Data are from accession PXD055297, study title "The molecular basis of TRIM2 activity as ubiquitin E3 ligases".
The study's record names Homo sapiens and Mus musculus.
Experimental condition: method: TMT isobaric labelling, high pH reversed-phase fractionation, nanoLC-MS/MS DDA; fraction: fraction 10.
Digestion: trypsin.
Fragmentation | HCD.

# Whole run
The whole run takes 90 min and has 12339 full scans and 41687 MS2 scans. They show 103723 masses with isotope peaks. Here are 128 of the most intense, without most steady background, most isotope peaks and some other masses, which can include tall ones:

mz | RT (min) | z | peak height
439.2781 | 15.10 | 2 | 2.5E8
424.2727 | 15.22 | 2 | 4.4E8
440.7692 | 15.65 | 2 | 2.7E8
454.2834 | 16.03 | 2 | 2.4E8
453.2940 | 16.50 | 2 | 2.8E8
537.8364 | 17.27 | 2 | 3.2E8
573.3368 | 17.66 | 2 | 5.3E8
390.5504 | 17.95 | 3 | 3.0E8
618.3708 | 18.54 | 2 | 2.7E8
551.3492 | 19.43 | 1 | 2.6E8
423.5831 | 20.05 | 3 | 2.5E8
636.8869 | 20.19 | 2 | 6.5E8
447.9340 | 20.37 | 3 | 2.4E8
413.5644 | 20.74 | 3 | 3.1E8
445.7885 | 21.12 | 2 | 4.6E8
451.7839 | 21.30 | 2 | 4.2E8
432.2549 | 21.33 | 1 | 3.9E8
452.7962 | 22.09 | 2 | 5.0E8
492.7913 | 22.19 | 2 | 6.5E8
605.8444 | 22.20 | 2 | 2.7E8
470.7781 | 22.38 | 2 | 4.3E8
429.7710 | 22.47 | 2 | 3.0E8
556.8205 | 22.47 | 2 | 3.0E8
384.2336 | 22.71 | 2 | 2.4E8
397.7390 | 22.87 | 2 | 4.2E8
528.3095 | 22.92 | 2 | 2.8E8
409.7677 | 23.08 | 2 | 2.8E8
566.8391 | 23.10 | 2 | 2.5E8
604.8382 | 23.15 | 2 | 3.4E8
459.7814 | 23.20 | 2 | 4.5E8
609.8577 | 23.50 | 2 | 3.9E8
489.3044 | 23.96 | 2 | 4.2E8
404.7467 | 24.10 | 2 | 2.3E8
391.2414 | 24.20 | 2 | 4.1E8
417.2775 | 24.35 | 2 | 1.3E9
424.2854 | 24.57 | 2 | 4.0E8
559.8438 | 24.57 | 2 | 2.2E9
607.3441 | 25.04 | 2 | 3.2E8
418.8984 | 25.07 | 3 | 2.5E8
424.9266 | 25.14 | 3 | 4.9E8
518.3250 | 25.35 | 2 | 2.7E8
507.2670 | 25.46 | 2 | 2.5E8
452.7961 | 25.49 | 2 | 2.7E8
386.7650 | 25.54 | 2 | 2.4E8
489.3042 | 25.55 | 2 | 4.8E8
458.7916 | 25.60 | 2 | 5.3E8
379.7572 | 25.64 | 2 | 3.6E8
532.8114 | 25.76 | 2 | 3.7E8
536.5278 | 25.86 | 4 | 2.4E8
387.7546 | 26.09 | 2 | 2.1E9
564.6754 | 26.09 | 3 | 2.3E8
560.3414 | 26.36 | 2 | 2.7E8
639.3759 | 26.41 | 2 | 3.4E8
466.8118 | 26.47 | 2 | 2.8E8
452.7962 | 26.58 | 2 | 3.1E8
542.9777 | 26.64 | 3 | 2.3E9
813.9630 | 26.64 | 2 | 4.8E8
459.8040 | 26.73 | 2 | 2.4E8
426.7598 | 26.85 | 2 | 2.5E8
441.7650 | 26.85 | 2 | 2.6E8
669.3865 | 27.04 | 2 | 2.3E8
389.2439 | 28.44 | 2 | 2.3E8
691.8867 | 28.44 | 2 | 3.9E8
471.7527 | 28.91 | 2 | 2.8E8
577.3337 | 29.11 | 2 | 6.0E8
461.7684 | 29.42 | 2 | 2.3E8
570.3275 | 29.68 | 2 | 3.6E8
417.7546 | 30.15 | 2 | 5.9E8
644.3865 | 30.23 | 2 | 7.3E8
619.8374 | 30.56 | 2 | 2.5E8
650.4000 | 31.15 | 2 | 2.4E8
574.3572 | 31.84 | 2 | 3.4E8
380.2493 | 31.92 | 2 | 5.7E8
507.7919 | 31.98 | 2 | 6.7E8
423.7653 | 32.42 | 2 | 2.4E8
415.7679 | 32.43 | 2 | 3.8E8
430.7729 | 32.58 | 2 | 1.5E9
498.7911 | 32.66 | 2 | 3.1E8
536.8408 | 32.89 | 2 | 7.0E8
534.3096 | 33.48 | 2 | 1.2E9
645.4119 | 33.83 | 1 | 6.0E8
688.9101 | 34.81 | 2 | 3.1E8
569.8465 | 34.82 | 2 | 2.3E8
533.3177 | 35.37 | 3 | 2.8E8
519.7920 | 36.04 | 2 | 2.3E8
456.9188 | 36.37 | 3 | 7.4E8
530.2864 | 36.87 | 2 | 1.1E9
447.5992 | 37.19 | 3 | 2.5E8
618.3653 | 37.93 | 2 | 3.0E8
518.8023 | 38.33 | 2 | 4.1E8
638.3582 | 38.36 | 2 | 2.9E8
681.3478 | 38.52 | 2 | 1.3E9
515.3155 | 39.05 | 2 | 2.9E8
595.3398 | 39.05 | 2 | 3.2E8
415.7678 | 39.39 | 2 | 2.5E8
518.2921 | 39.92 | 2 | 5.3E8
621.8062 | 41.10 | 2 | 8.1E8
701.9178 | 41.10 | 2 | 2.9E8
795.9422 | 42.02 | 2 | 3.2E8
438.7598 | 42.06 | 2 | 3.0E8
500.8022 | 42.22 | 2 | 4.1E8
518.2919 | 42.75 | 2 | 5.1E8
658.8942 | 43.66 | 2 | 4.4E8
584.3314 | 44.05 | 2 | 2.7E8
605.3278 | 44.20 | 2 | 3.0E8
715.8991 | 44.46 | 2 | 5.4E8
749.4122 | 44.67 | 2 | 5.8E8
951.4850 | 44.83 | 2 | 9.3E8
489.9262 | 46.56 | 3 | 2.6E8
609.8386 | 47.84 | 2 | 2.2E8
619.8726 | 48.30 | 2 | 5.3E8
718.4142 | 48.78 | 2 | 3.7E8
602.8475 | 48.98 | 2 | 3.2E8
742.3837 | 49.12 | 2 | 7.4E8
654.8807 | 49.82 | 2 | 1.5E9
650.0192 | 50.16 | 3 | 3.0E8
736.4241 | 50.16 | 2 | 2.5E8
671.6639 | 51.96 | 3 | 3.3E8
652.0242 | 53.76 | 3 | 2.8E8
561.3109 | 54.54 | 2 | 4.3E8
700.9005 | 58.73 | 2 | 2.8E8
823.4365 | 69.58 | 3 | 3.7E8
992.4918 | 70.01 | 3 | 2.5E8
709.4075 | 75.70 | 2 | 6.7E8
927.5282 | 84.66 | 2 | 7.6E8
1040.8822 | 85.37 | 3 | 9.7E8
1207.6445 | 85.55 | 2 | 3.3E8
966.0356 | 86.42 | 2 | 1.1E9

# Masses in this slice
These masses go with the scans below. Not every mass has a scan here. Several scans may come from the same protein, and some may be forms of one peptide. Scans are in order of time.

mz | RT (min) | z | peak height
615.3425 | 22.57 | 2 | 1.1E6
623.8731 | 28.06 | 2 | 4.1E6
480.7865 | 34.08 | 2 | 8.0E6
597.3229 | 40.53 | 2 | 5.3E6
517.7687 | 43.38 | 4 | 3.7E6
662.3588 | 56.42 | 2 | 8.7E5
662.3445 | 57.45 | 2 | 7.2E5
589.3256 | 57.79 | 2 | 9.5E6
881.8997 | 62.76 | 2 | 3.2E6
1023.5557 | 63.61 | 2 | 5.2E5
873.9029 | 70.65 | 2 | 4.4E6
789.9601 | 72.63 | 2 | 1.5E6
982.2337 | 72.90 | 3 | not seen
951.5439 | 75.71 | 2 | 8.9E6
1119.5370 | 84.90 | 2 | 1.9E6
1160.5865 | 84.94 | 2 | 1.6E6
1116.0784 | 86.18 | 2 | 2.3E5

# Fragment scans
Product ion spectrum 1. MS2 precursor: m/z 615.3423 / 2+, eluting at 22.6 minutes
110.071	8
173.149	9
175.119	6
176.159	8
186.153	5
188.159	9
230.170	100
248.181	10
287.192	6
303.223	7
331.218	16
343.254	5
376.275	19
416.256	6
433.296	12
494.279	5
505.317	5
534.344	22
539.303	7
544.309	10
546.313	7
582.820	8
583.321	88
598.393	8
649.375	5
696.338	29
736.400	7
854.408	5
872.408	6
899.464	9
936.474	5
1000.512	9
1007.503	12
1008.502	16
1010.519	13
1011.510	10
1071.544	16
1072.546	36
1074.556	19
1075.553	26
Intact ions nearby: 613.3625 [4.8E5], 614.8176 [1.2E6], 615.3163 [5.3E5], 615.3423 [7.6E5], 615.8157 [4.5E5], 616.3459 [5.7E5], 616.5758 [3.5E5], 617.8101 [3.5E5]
Assigned peaks:
tag ion 230.170
a1 303.223
b1 331.218
y1 376.275
y2 433.296
b2 494.279
y3 534.344
y4 649.375
b4 696.338
y5 736.400
b6 854.408
y6 899.464
Proposed sequence: [+229.1629]-TYSDTGK[+229.1629] - 0.99

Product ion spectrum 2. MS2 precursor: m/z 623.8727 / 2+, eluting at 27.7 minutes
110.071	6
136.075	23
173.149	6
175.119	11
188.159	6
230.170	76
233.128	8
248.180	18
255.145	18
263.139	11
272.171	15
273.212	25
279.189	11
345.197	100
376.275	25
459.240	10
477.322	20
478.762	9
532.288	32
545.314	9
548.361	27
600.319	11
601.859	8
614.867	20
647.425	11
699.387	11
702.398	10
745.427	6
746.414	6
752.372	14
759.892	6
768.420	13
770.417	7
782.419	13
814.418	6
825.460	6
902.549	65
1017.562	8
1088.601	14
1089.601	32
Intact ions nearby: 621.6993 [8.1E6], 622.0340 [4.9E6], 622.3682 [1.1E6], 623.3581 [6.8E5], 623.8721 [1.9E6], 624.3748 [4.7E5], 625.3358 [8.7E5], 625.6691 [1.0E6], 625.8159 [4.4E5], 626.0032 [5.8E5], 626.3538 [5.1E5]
Assigned peaks:
tag ion 230.170
b1 345.197
y1 376.275
y2 477.322
y3 548.361
b4 600.319
precursor-H2O++ 614.867
y4 647.425
b5 699.387
b6 770.417
y7 902.549
Proposed sequence: [+229.1629]-DPGTVATK[+229.1629] - 0.99

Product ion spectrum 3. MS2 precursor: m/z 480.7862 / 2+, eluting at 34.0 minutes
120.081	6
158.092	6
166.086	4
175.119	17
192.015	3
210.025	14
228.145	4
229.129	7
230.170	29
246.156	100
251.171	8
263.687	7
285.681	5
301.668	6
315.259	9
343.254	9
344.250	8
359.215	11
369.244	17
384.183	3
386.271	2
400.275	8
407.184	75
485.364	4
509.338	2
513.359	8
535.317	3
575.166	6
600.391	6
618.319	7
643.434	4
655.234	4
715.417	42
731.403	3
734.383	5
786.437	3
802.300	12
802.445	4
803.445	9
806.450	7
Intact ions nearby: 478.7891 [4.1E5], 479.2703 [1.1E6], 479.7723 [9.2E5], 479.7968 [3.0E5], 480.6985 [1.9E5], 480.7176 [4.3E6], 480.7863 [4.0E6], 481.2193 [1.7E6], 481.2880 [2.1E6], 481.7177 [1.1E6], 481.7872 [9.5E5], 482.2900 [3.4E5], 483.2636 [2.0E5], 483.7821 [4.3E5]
Assigned peaks:
y1-NH3 158.092
y1 175.119
y2-H2O 228.145
y2-NH3 229.129
tag ion 230.170
y2 246.156
a1 315.259
b1 343.254
b2 400.275
a3 485.364
b3 513.359
b4 600.391
y6 618.319
b5 715.417
Proposed sequence: [+229.1629]-IGLSDAR - 0.98

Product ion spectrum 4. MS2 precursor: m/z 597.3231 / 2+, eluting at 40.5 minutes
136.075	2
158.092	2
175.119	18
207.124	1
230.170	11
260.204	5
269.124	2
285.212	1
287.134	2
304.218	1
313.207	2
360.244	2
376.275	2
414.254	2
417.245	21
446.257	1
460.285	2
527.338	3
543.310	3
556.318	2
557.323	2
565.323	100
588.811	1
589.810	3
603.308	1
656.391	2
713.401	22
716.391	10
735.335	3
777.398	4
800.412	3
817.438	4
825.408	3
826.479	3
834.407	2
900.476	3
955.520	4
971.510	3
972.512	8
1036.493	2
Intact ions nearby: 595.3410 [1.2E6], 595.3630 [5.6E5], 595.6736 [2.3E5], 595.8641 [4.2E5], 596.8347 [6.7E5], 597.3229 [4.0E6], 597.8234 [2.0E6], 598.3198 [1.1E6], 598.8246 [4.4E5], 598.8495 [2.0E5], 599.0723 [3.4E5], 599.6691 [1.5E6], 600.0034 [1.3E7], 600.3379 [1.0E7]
Assigned peaks:
y1-NH3 158.092
y1 175.119
tag ion 230.170
y2-NH3 287.134
b2-CH4SO 414.254
y3 417.245
b3-CH4SO 527.338
precursor-CH4SO++ 565.323
precursor-NH3++ 588.811
y5 603.308
b5-CH4SO 713.401
y6 716.391
b5 777.398
y7-NH3 800.412
y7 817.438
b6-CH4SO 826.479
Proposed sequence: [+229.1629]-M[+15.9949]TLADIER - 0.99

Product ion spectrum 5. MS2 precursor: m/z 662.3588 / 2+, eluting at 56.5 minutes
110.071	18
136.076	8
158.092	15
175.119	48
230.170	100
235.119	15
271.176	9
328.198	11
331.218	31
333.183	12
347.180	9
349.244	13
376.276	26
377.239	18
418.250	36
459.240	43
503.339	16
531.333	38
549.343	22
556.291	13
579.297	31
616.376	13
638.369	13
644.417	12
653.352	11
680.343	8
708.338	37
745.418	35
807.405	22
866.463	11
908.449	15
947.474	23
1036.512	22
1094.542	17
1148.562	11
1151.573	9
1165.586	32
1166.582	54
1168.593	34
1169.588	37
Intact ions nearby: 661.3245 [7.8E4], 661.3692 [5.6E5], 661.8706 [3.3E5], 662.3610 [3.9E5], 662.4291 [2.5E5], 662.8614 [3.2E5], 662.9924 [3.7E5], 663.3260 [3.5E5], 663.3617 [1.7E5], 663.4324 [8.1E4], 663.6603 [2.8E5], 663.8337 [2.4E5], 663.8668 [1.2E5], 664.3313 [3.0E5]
Assigned peaks:
y1-NH3 158.092
y1 175.119
tag ion 230.170
y2-NH3 271.176
y3-NH3 328.198
a1 349.244
b1 377.239
b3 579.297
y6 616.376
precursor-H2O++ 653.352
a4 680.343
b4 708.338
y7 745.418
b5 807.405
b6 908.449
y9 947.474
b8 1036.512
Proposed sequence: [+229.1629]-FSDEVTAGLR - 0.99

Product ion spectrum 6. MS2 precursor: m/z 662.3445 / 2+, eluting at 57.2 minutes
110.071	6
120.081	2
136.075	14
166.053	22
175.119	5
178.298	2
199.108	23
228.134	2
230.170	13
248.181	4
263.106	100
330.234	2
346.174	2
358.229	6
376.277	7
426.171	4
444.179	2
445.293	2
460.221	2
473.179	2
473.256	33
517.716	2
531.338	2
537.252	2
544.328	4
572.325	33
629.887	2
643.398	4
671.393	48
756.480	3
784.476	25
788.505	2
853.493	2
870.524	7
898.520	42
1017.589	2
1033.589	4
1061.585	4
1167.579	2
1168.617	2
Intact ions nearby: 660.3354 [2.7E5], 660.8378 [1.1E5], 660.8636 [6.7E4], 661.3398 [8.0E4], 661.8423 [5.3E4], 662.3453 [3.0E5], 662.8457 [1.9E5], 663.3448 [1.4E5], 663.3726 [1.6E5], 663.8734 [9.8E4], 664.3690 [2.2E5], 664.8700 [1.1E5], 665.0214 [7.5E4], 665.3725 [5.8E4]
Assigned peaks:
imm(Y) 136.075
y1 166.053
y2-CH4SO 199.108
int(LN) 228.134
tag ion 230.170
y2 263.106
a1 330.234
b1 358.229
y3 426.171
b2 473.256
a3 544.328
b3 572.325
a4 643.398
b4 671.393
a5 756.480
b5 784.476
a6 870.524
b6 898.520
a7 1033.589
b7 1061.585
Proposed sequence: [+229.1629]-QDVVLNYPM[+15.9949] - 0.99

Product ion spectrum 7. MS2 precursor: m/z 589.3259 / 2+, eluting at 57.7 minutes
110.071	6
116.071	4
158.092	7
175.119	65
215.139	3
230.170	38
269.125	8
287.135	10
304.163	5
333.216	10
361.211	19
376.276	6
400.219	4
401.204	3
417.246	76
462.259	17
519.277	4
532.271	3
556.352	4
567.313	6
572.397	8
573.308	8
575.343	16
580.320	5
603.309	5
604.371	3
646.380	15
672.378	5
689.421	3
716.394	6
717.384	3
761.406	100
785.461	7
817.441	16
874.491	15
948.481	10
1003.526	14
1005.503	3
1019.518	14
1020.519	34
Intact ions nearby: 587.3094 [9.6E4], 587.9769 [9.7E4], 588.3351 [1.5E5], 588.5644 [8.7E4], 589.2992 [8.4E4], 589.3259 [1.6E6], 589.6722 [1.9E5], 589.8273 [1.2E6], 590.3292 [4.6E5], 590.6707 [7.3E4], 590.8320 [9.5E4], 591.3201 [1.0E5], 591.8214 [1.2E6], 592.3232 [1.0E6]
Compared with scan 4, this peptide measures about 15.99 Da lighter. The peaks in common include scan 4's y1, y3, y5, y6 and y7. Moved by the same mass: that scan's b5 to 761.406.
Assigned peaks:
y1-NH3 158.092
y1 175.119
int(TL) 215.139
tag ion 230.170
y2-NH3 287.135
y2 304.163
a1 333.216
b1 361.211
y3-NH3 400.219
int(TLAD) 401.204
y3 417.246
b2 462.259
y4 532.271
b3 575.343
precursor-H2O++ 580.320
y5 603.309
b4 646.380
y6 716.394
b5 761.406
y7 817.441
b6 874.491
b7 1003.526
Proposed sequence: [+229.1629]-MTLADIER - 0.99

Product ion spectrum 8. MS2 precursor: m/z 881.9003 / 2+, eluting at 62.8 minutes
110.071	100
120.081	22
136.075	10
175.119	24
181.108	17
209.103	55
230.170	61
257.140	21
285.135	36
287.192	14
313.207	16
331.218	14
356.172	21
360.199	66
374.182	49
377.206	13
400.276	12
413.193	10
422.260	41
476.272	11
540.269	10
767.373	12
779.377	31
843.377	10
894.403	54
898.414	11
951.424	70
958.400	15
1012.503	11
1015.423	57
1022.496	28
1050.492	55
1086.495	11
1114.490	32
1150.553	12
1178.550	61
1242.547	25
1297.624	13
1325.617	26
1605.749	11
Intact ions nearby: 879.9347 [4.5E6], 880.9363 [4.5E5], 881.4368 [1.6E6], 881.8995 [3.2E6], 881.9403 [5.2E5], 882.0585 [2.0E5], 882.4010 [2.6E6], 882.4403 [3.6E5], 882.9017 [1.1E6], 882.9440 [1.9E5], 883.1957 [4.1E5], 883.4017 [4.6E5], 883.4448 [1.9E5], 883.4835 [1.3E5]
Assigned peaks:
imm(H) 110.071
imm(F) 120.081
imm(Y) 136.075
tag ion 230.170
y3-H2O 356.172
y3 374.182
b1 377.206
int(QFH) 413.193
b2-CH4SO 476.272
b2 540.269
b5-CH4SO 779.377
b5 843.377
b6-CH4SO 894.403
b7-CH4SO 951.424
b6 958.400
b7 1015.423
b8-CH4SO 1050.492
a8 1086.495
b8 1114.490
b9-CH4SO 1178.550
b9 1242.547
b10-CH4SO 1325.617
Proposed sequence: [+229.1629]-M[+15.9949]YSTDDGVQFHAF - 0.99

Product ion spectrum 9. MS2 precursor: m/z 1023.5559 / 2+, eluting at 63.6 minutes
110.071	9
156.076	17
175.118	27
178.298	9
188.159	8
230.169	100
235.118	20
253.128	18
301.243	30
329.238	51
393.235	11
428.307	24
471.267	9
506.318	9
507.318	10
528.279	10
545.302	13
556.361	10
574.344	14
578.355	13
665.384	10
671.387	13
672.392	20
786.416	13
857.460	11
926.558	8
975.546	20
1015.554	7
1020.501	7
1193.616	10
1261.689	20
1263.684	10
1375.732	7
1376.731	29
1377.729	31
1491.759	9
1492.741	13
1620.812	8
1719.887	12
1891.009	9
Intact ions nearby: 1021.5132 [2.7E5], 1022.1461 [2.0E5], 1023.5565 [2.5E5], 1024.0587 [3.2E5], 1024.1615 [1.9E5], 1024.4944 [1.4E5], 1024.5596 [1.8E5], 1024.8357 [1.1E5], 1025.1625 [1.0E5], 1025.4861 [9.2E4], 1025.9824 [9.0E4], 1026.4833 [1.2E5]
Assigned peaks:
y1 175.118
tag ion 230.169
a1 301.243
b1 329.238
b2 428.307
y5-NH3 528.279
y5 545.302
b3 556.361
b4 671.387
b5 786.416
b6 857.460
b7 1020.501
y13 1375.732
Proposed sequence: [+229.1629]-VVQN[+0.9840]DAYTAPVLPSSVR - 0.99

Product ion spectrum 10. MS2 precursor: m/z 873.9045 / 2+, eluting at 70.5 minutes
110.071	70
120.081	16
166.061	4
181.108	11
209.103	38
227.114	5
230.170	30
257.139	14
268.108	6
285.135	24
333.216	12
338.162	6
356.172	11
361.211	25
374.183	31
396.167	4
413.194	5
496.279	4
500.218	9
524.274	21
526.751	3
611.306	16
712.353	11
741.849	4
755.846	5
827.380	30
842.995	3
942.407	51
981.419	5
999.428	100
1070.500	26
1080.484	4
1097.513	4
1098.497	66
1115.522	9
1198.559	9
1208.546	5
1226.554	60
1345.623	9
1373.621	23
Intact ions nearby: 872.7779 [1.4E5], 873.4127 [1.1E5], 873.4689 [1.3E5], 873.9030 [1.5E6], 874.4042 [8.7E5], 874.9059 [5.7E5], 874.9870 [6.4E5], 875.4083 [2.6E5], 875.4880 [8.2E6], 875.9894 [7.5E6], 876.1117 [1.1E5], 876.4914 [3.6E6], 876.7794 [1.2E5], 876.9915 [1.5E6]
Compared with scan 8, this peptide measures about 15.99 Da lighter. The peaks in common include scan 8's y3. Shifted by that mass: scan 8's b1 to 361.211, b2 to 524.274, b5 to 827.380, b6 to 942.407, b7 to 999.428.
Assigned peaks:
imm(H) 110.071
imm(F) 120.081
int(HA-CO) 181.108
int(HA) 209.103
tag ion 230.170
int(FH-CO) 257.139
int(FH) 285.135
a1 333.216
y3-H2O 356.172
b1 361.211
y3 374.183
int(QFH) 413.194
a2 496.279
b2 524.274
b3 611.306
b4 712.353
b11++ 755.846
b5 827.380
b6 942.407
b7-H2O 981.419
b7 999.428
a8 1070.500
b8-H2O 1080.484
b8 1098.497
a9 1198.559
b9-H2O 1208.546
b9 1226.554
a10 1345.623
b10 1373.621
Proposed sequence: [+229.1629]-MYSTDDGVQFHAF - 0.99

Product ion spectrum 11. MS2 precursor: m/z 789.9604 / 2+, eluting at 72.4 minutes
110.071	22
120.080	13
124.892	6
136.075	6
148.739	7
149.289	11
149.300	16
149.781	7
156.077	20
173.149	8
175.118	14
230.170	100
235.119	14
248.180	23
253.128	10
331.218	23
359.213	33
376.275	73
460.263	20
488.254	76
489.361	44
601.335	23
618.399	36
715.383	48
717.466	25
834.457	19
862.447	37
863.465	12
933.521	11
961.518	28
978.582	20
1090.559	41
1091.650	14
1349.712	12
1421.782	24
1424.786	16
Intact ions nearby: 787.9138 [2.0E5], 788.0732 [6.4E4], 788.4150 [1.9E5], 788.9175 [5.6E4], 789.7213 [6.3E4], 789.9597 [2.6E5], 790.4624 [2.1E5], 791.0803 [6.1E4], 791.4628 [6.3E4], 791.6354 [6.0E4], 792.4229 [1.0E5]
Assigned peaks:
imm(F) 120.080
tag ion 230.170
a1 331.218
b1 359.213
y1 376.275
a2 460.263
b2 488.254
y2 489.361
b3 601.335
y3 618.399
b4 715.383
y4 717.466
a5 834.457
b5 862.447
a6 933.521
b6 961.518
y6 978.582
b7 1090.559
y7 1091.650
Proposed sequence: [+229.1629]-EEINFVEIK[+229.1629] - 0.99

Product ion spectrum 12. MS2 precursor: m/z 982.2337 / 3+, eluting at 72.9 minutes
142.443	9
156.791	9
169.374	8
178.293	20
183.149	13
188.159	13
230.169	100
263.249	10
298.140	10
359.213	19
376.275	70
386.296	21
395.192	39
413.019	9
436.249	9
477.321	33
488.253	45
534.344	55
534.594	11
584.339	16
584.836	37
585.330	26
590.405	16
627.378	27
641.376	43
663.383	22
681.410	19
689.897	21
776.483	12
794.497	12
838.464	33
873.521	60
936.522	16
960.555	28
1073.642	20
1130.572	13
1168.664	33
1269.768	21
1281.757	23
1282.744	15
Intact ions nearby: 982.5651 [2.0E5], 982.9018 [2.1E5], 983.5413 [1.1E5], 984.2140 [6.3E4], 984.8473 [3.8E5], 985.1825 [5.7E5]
Assigned peaks:
tag ion 230.169
int(PAE) 298.140
b1 359.213
y1 376.275
int(PPAE) 395.192
y2 477.321
b2 488.253
y3 534.344
b6++ 584.836
b7++ 641.376
y4 663.383
int(EPPK[+229.1629]) 681.410
b8++ 689.897
y5 776.483
int(PPK[+229.1629]EL) 794.497
b11++ 838.464
y6 873.521
b13++ 936.522
y7 960.555
y8 1073.642
b6 1168.664
y10 1269.768
b7 1281.757
Proposed sequence: [+229.1629]-EEPPK[+229.1629]ELPPAEPVLSPLEGTK[+229.1629] - 0.99

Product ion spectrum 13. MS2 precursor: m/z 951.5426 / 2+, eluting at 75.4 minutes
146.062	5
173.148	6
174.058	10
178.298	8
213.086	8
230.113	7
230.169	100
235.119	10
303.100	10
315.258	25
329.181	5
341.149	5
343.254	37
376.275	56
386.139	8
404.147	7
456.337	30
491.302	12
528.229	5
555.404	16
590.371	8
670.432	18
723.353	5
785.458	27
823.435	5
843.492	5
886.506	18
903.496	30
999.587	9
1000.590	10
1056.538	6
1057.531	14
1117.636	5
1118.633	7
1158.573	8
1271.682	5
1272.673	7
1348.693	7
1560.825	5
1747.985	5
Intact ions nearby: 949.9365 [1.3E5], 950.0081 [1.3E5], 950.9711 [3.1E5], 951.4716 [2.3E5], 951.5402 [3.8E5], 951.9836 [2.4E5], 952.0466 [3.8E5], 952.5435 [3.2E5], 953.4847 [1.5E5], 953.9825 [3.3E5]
Assigned peaks:
tag ion 230.169
a1 315.258
b1 343.254
y1 376.275
b2 456.337
y2 491.302
int(PSEVD) 528.229
b3 555.404
y3 590.371
b4 670.432
b5 785.458
b6 886.506
y6 903.496
b7 999.587
b7 13C 1000.590
y8 1117.636
y8 13C 1118.633
Proposed sequence: [+229.1629]-ILVDDTLPSEVDK[+229.1629] - 0.99

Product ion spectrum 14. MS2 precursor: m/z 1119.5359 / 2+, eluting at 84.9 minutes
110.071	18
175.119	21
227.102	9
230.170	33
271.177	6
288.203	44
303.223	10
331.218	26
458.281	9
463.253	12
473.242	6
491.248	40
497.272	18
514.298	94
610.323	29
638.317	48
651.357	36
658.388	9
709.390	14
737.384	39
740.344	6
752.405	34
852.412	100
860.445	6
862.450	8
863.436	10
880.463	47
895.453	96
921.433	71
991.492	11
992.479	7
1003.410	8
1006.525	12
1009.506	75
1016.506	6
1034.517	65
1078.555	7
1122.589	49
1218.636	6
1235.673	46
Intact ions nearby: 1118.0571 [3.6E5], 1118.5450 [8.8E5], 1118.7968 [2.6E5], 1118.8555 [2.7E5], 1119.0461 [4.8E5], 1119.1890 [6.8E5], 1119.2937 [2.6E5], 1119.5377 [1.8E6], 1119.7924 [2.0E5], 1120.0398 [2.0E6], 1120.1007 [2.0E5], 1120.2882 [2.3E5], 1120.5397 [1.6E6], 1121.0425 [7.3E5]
Assigned peaks:
imm(H) 110.071
y1 175.119
int(PE) 227.102
tag ion 230.170
y2-NH3 271.177
y2 288.203
a1 303.223
b1 331.218
a2 463.253
b2-H2O 473.242
b2 491.248
y4-NH3 497.272
y4 514.298
a3 610.323
b3 638.317
y5 651.357
a4 709.390
b4 737.384
y6 752.405
b5 852.412
y7-H2O 862.450
y7-NH3 863.436
y7 880.463
y8-H2O 991.492
y8-NH3 992.479
b6 1003.410
y8 1009.506
y9 1122.589
y10-NH3 1218.636
y10 1235.673
Proposed sequence: [+229.1629]-TC[+57.0215]FVDC[+47.9847]LIEQTHPEIR - 0.90

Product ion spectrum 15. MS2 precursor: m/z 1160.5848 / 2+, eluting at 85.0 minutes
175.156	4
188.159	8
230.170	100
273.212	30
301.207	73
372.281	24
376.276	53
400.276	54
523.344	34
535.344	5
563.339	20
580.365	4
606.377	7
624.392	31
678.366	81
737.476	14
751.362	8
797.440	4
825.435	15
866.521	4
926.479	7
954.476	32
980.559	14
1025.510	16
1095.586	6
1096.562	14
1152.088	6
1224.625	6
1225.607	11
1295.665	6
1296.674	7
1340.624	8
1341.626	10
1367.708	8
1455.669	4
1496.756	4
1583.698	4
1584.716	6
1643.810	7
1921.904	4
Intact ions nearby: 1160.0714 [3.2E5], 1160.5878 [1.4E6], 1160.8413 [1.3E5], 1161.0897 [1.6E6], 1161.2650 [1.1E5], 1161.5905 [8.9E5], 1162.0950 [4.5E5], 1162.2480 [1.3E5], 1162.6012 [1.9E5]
Assigned peaks:
tag ion 230.170
a1 273.212
b1 301.207
a2 372.281
y1 376.276
b2 400.276
y2 523.344
a3 535.344
b3 563.339
y3-H2O 606.377
y3 624.392
b4 678.366
y4 737.476
a5 797.440
b5 825.435
y5 866.521
a6 926.479
b6 954.476
y6 980.559
b7 1025.510
y7 1095.586
precursor-NH3++ 1152.088
y8 1224.625
y9 1295.665
y9 13C 1296.674
b10 1340.624
b10 13C 1341.626
b12 1583.698
Proposed sequence: [+229.1629]-AVYDFEAAEDNELTFK[+229.1629] - 0.99

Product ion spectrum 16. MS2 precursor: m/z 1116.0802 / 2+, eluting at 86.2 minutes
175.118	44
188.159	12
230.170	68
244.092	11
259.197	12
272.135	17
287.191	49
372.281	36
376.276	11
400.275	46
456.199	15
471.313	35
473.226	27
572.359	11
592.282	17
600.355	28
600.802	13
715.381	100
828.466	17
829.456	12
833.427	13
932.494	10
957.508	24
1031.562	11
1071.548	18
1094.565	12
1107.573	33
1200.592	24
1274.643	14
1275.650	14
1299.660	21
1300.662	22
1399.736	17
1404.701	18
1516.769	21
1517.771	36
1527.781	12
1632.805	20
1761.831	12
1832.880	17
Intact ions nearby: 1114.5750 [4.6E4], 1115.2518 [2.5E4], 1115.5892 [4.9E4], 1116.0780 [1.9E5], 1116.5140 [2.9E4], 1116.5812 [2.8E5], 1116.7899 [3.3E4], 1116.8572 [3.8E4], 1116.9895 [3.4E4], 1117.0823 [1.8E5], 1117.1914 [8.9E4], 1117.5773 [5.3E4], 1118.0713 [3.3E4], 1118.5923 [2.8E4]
Assigned peaks:
y1 175.118
tag ion 230.170
int(EN) 244.092
a1 259.197
y2-NH3 272.135
b1 287.191
a2 372.281
b2 400.275
b3 471.313
y3-H2O 473.226
a4 572.359
y4 592.282
b4 600.355
b5 715.381
b6 828.466
y6 833.427
y7 932.494
b7 957.508
y8 1031.562
b8 1071.548
precursor-NH3++ 1107.573
b9 1200.592
y10 1274.643
y10 13C 1275.650
b10 1299.660
b10 13C 1300.662
y12 1516.769
y12 13C 1517.771
Proposed sequence: [+229.1629]-GLAEDIENEVVQITW[+15.9949]NR - 0.75

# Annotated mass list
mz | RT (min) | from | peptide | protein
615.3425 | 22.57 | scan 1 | [+229.1629]-TYSDTGK[+229.1629] | Yme1l1
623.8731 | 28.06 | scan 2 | [+229.1629]-DPGTVATK[+229.1629] | Stam
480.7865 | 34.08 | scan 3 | [+229.1629]-IGLSDAR | Poldip3
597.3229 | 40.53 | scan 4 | [+229.1629]-M[+15.9949]TLADIER | Slc25a13
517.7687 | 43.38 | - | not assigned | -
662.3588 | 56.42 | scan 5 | [+229.1629]-FSDEVTAGLR | Eftud2
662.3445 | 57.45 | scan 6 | [+229.1629]-QDVVLNYPM[+15.9949] | Eftud2
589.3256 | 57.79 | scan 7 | [+229.1629]-MTLADIER | Slc25a13
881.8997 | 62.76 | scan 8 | [+229.1629]-M[+15.9949]YSTDDGVQFHAF | Eftud2
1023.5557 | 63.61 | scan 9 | [+229.1629]-VVQN[+0.9840]DAYTAPVLPSSVR | Poldip3
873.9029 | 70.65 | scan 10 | [+229.1629]-MYSTDDGVQFHAF | Eftud2
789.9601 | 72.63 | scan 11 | [+229.1629]-EEINFVEIK[+229.1629] | PRCC
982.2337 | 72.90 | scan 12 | [+229.1629]-EEPPK[+229.1629]ELPPAEPVLSPLEGTK[+229.1629] | Poldip3
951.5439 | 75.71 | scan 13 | [+229.1629]-ILVDDTLPSEVDK[+229.1629] | Eftud2
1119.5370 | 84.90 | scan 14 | [+229.1629]-TC[+57.0215]FVDC[+47.9847]LIEQTHPEIR | Eftud2
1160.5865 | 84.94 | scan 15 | [+229.1629]-AVYDFEAAEDNELTFK[+229.1629] | Stam
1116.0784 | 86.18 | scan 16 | [+229.1629]-GLAEDIENEVVQITW[+15.9949]NR (uncertain) | Eftud2, if the peptide is right

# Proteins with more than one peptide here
- Scans 2 and 15: 2 peptides of Signal transducing adapter molecule 1 (Stam, P70297). These scans cover residues 163-170 and 217-232 of its 548 residues.
- Scans 3, 9 and 12: 3 peptides of Polymerase delta-interacting protein 3 (Poldip3, Q8BG81). These scans cover residues 60-66, 230-246 and 261-281 of its 420 residues.
- Scans 5, 6, 8, 10, 13 and 14: 5 peptides of 116 kDa U5 small nuclear ribonucleoprotein component (Eftud2, O08810). These scans cover residues 142-157, 210-219, 480-492, 743-755 and 963-971 of its 971 residues. Scan 16 may belong here too.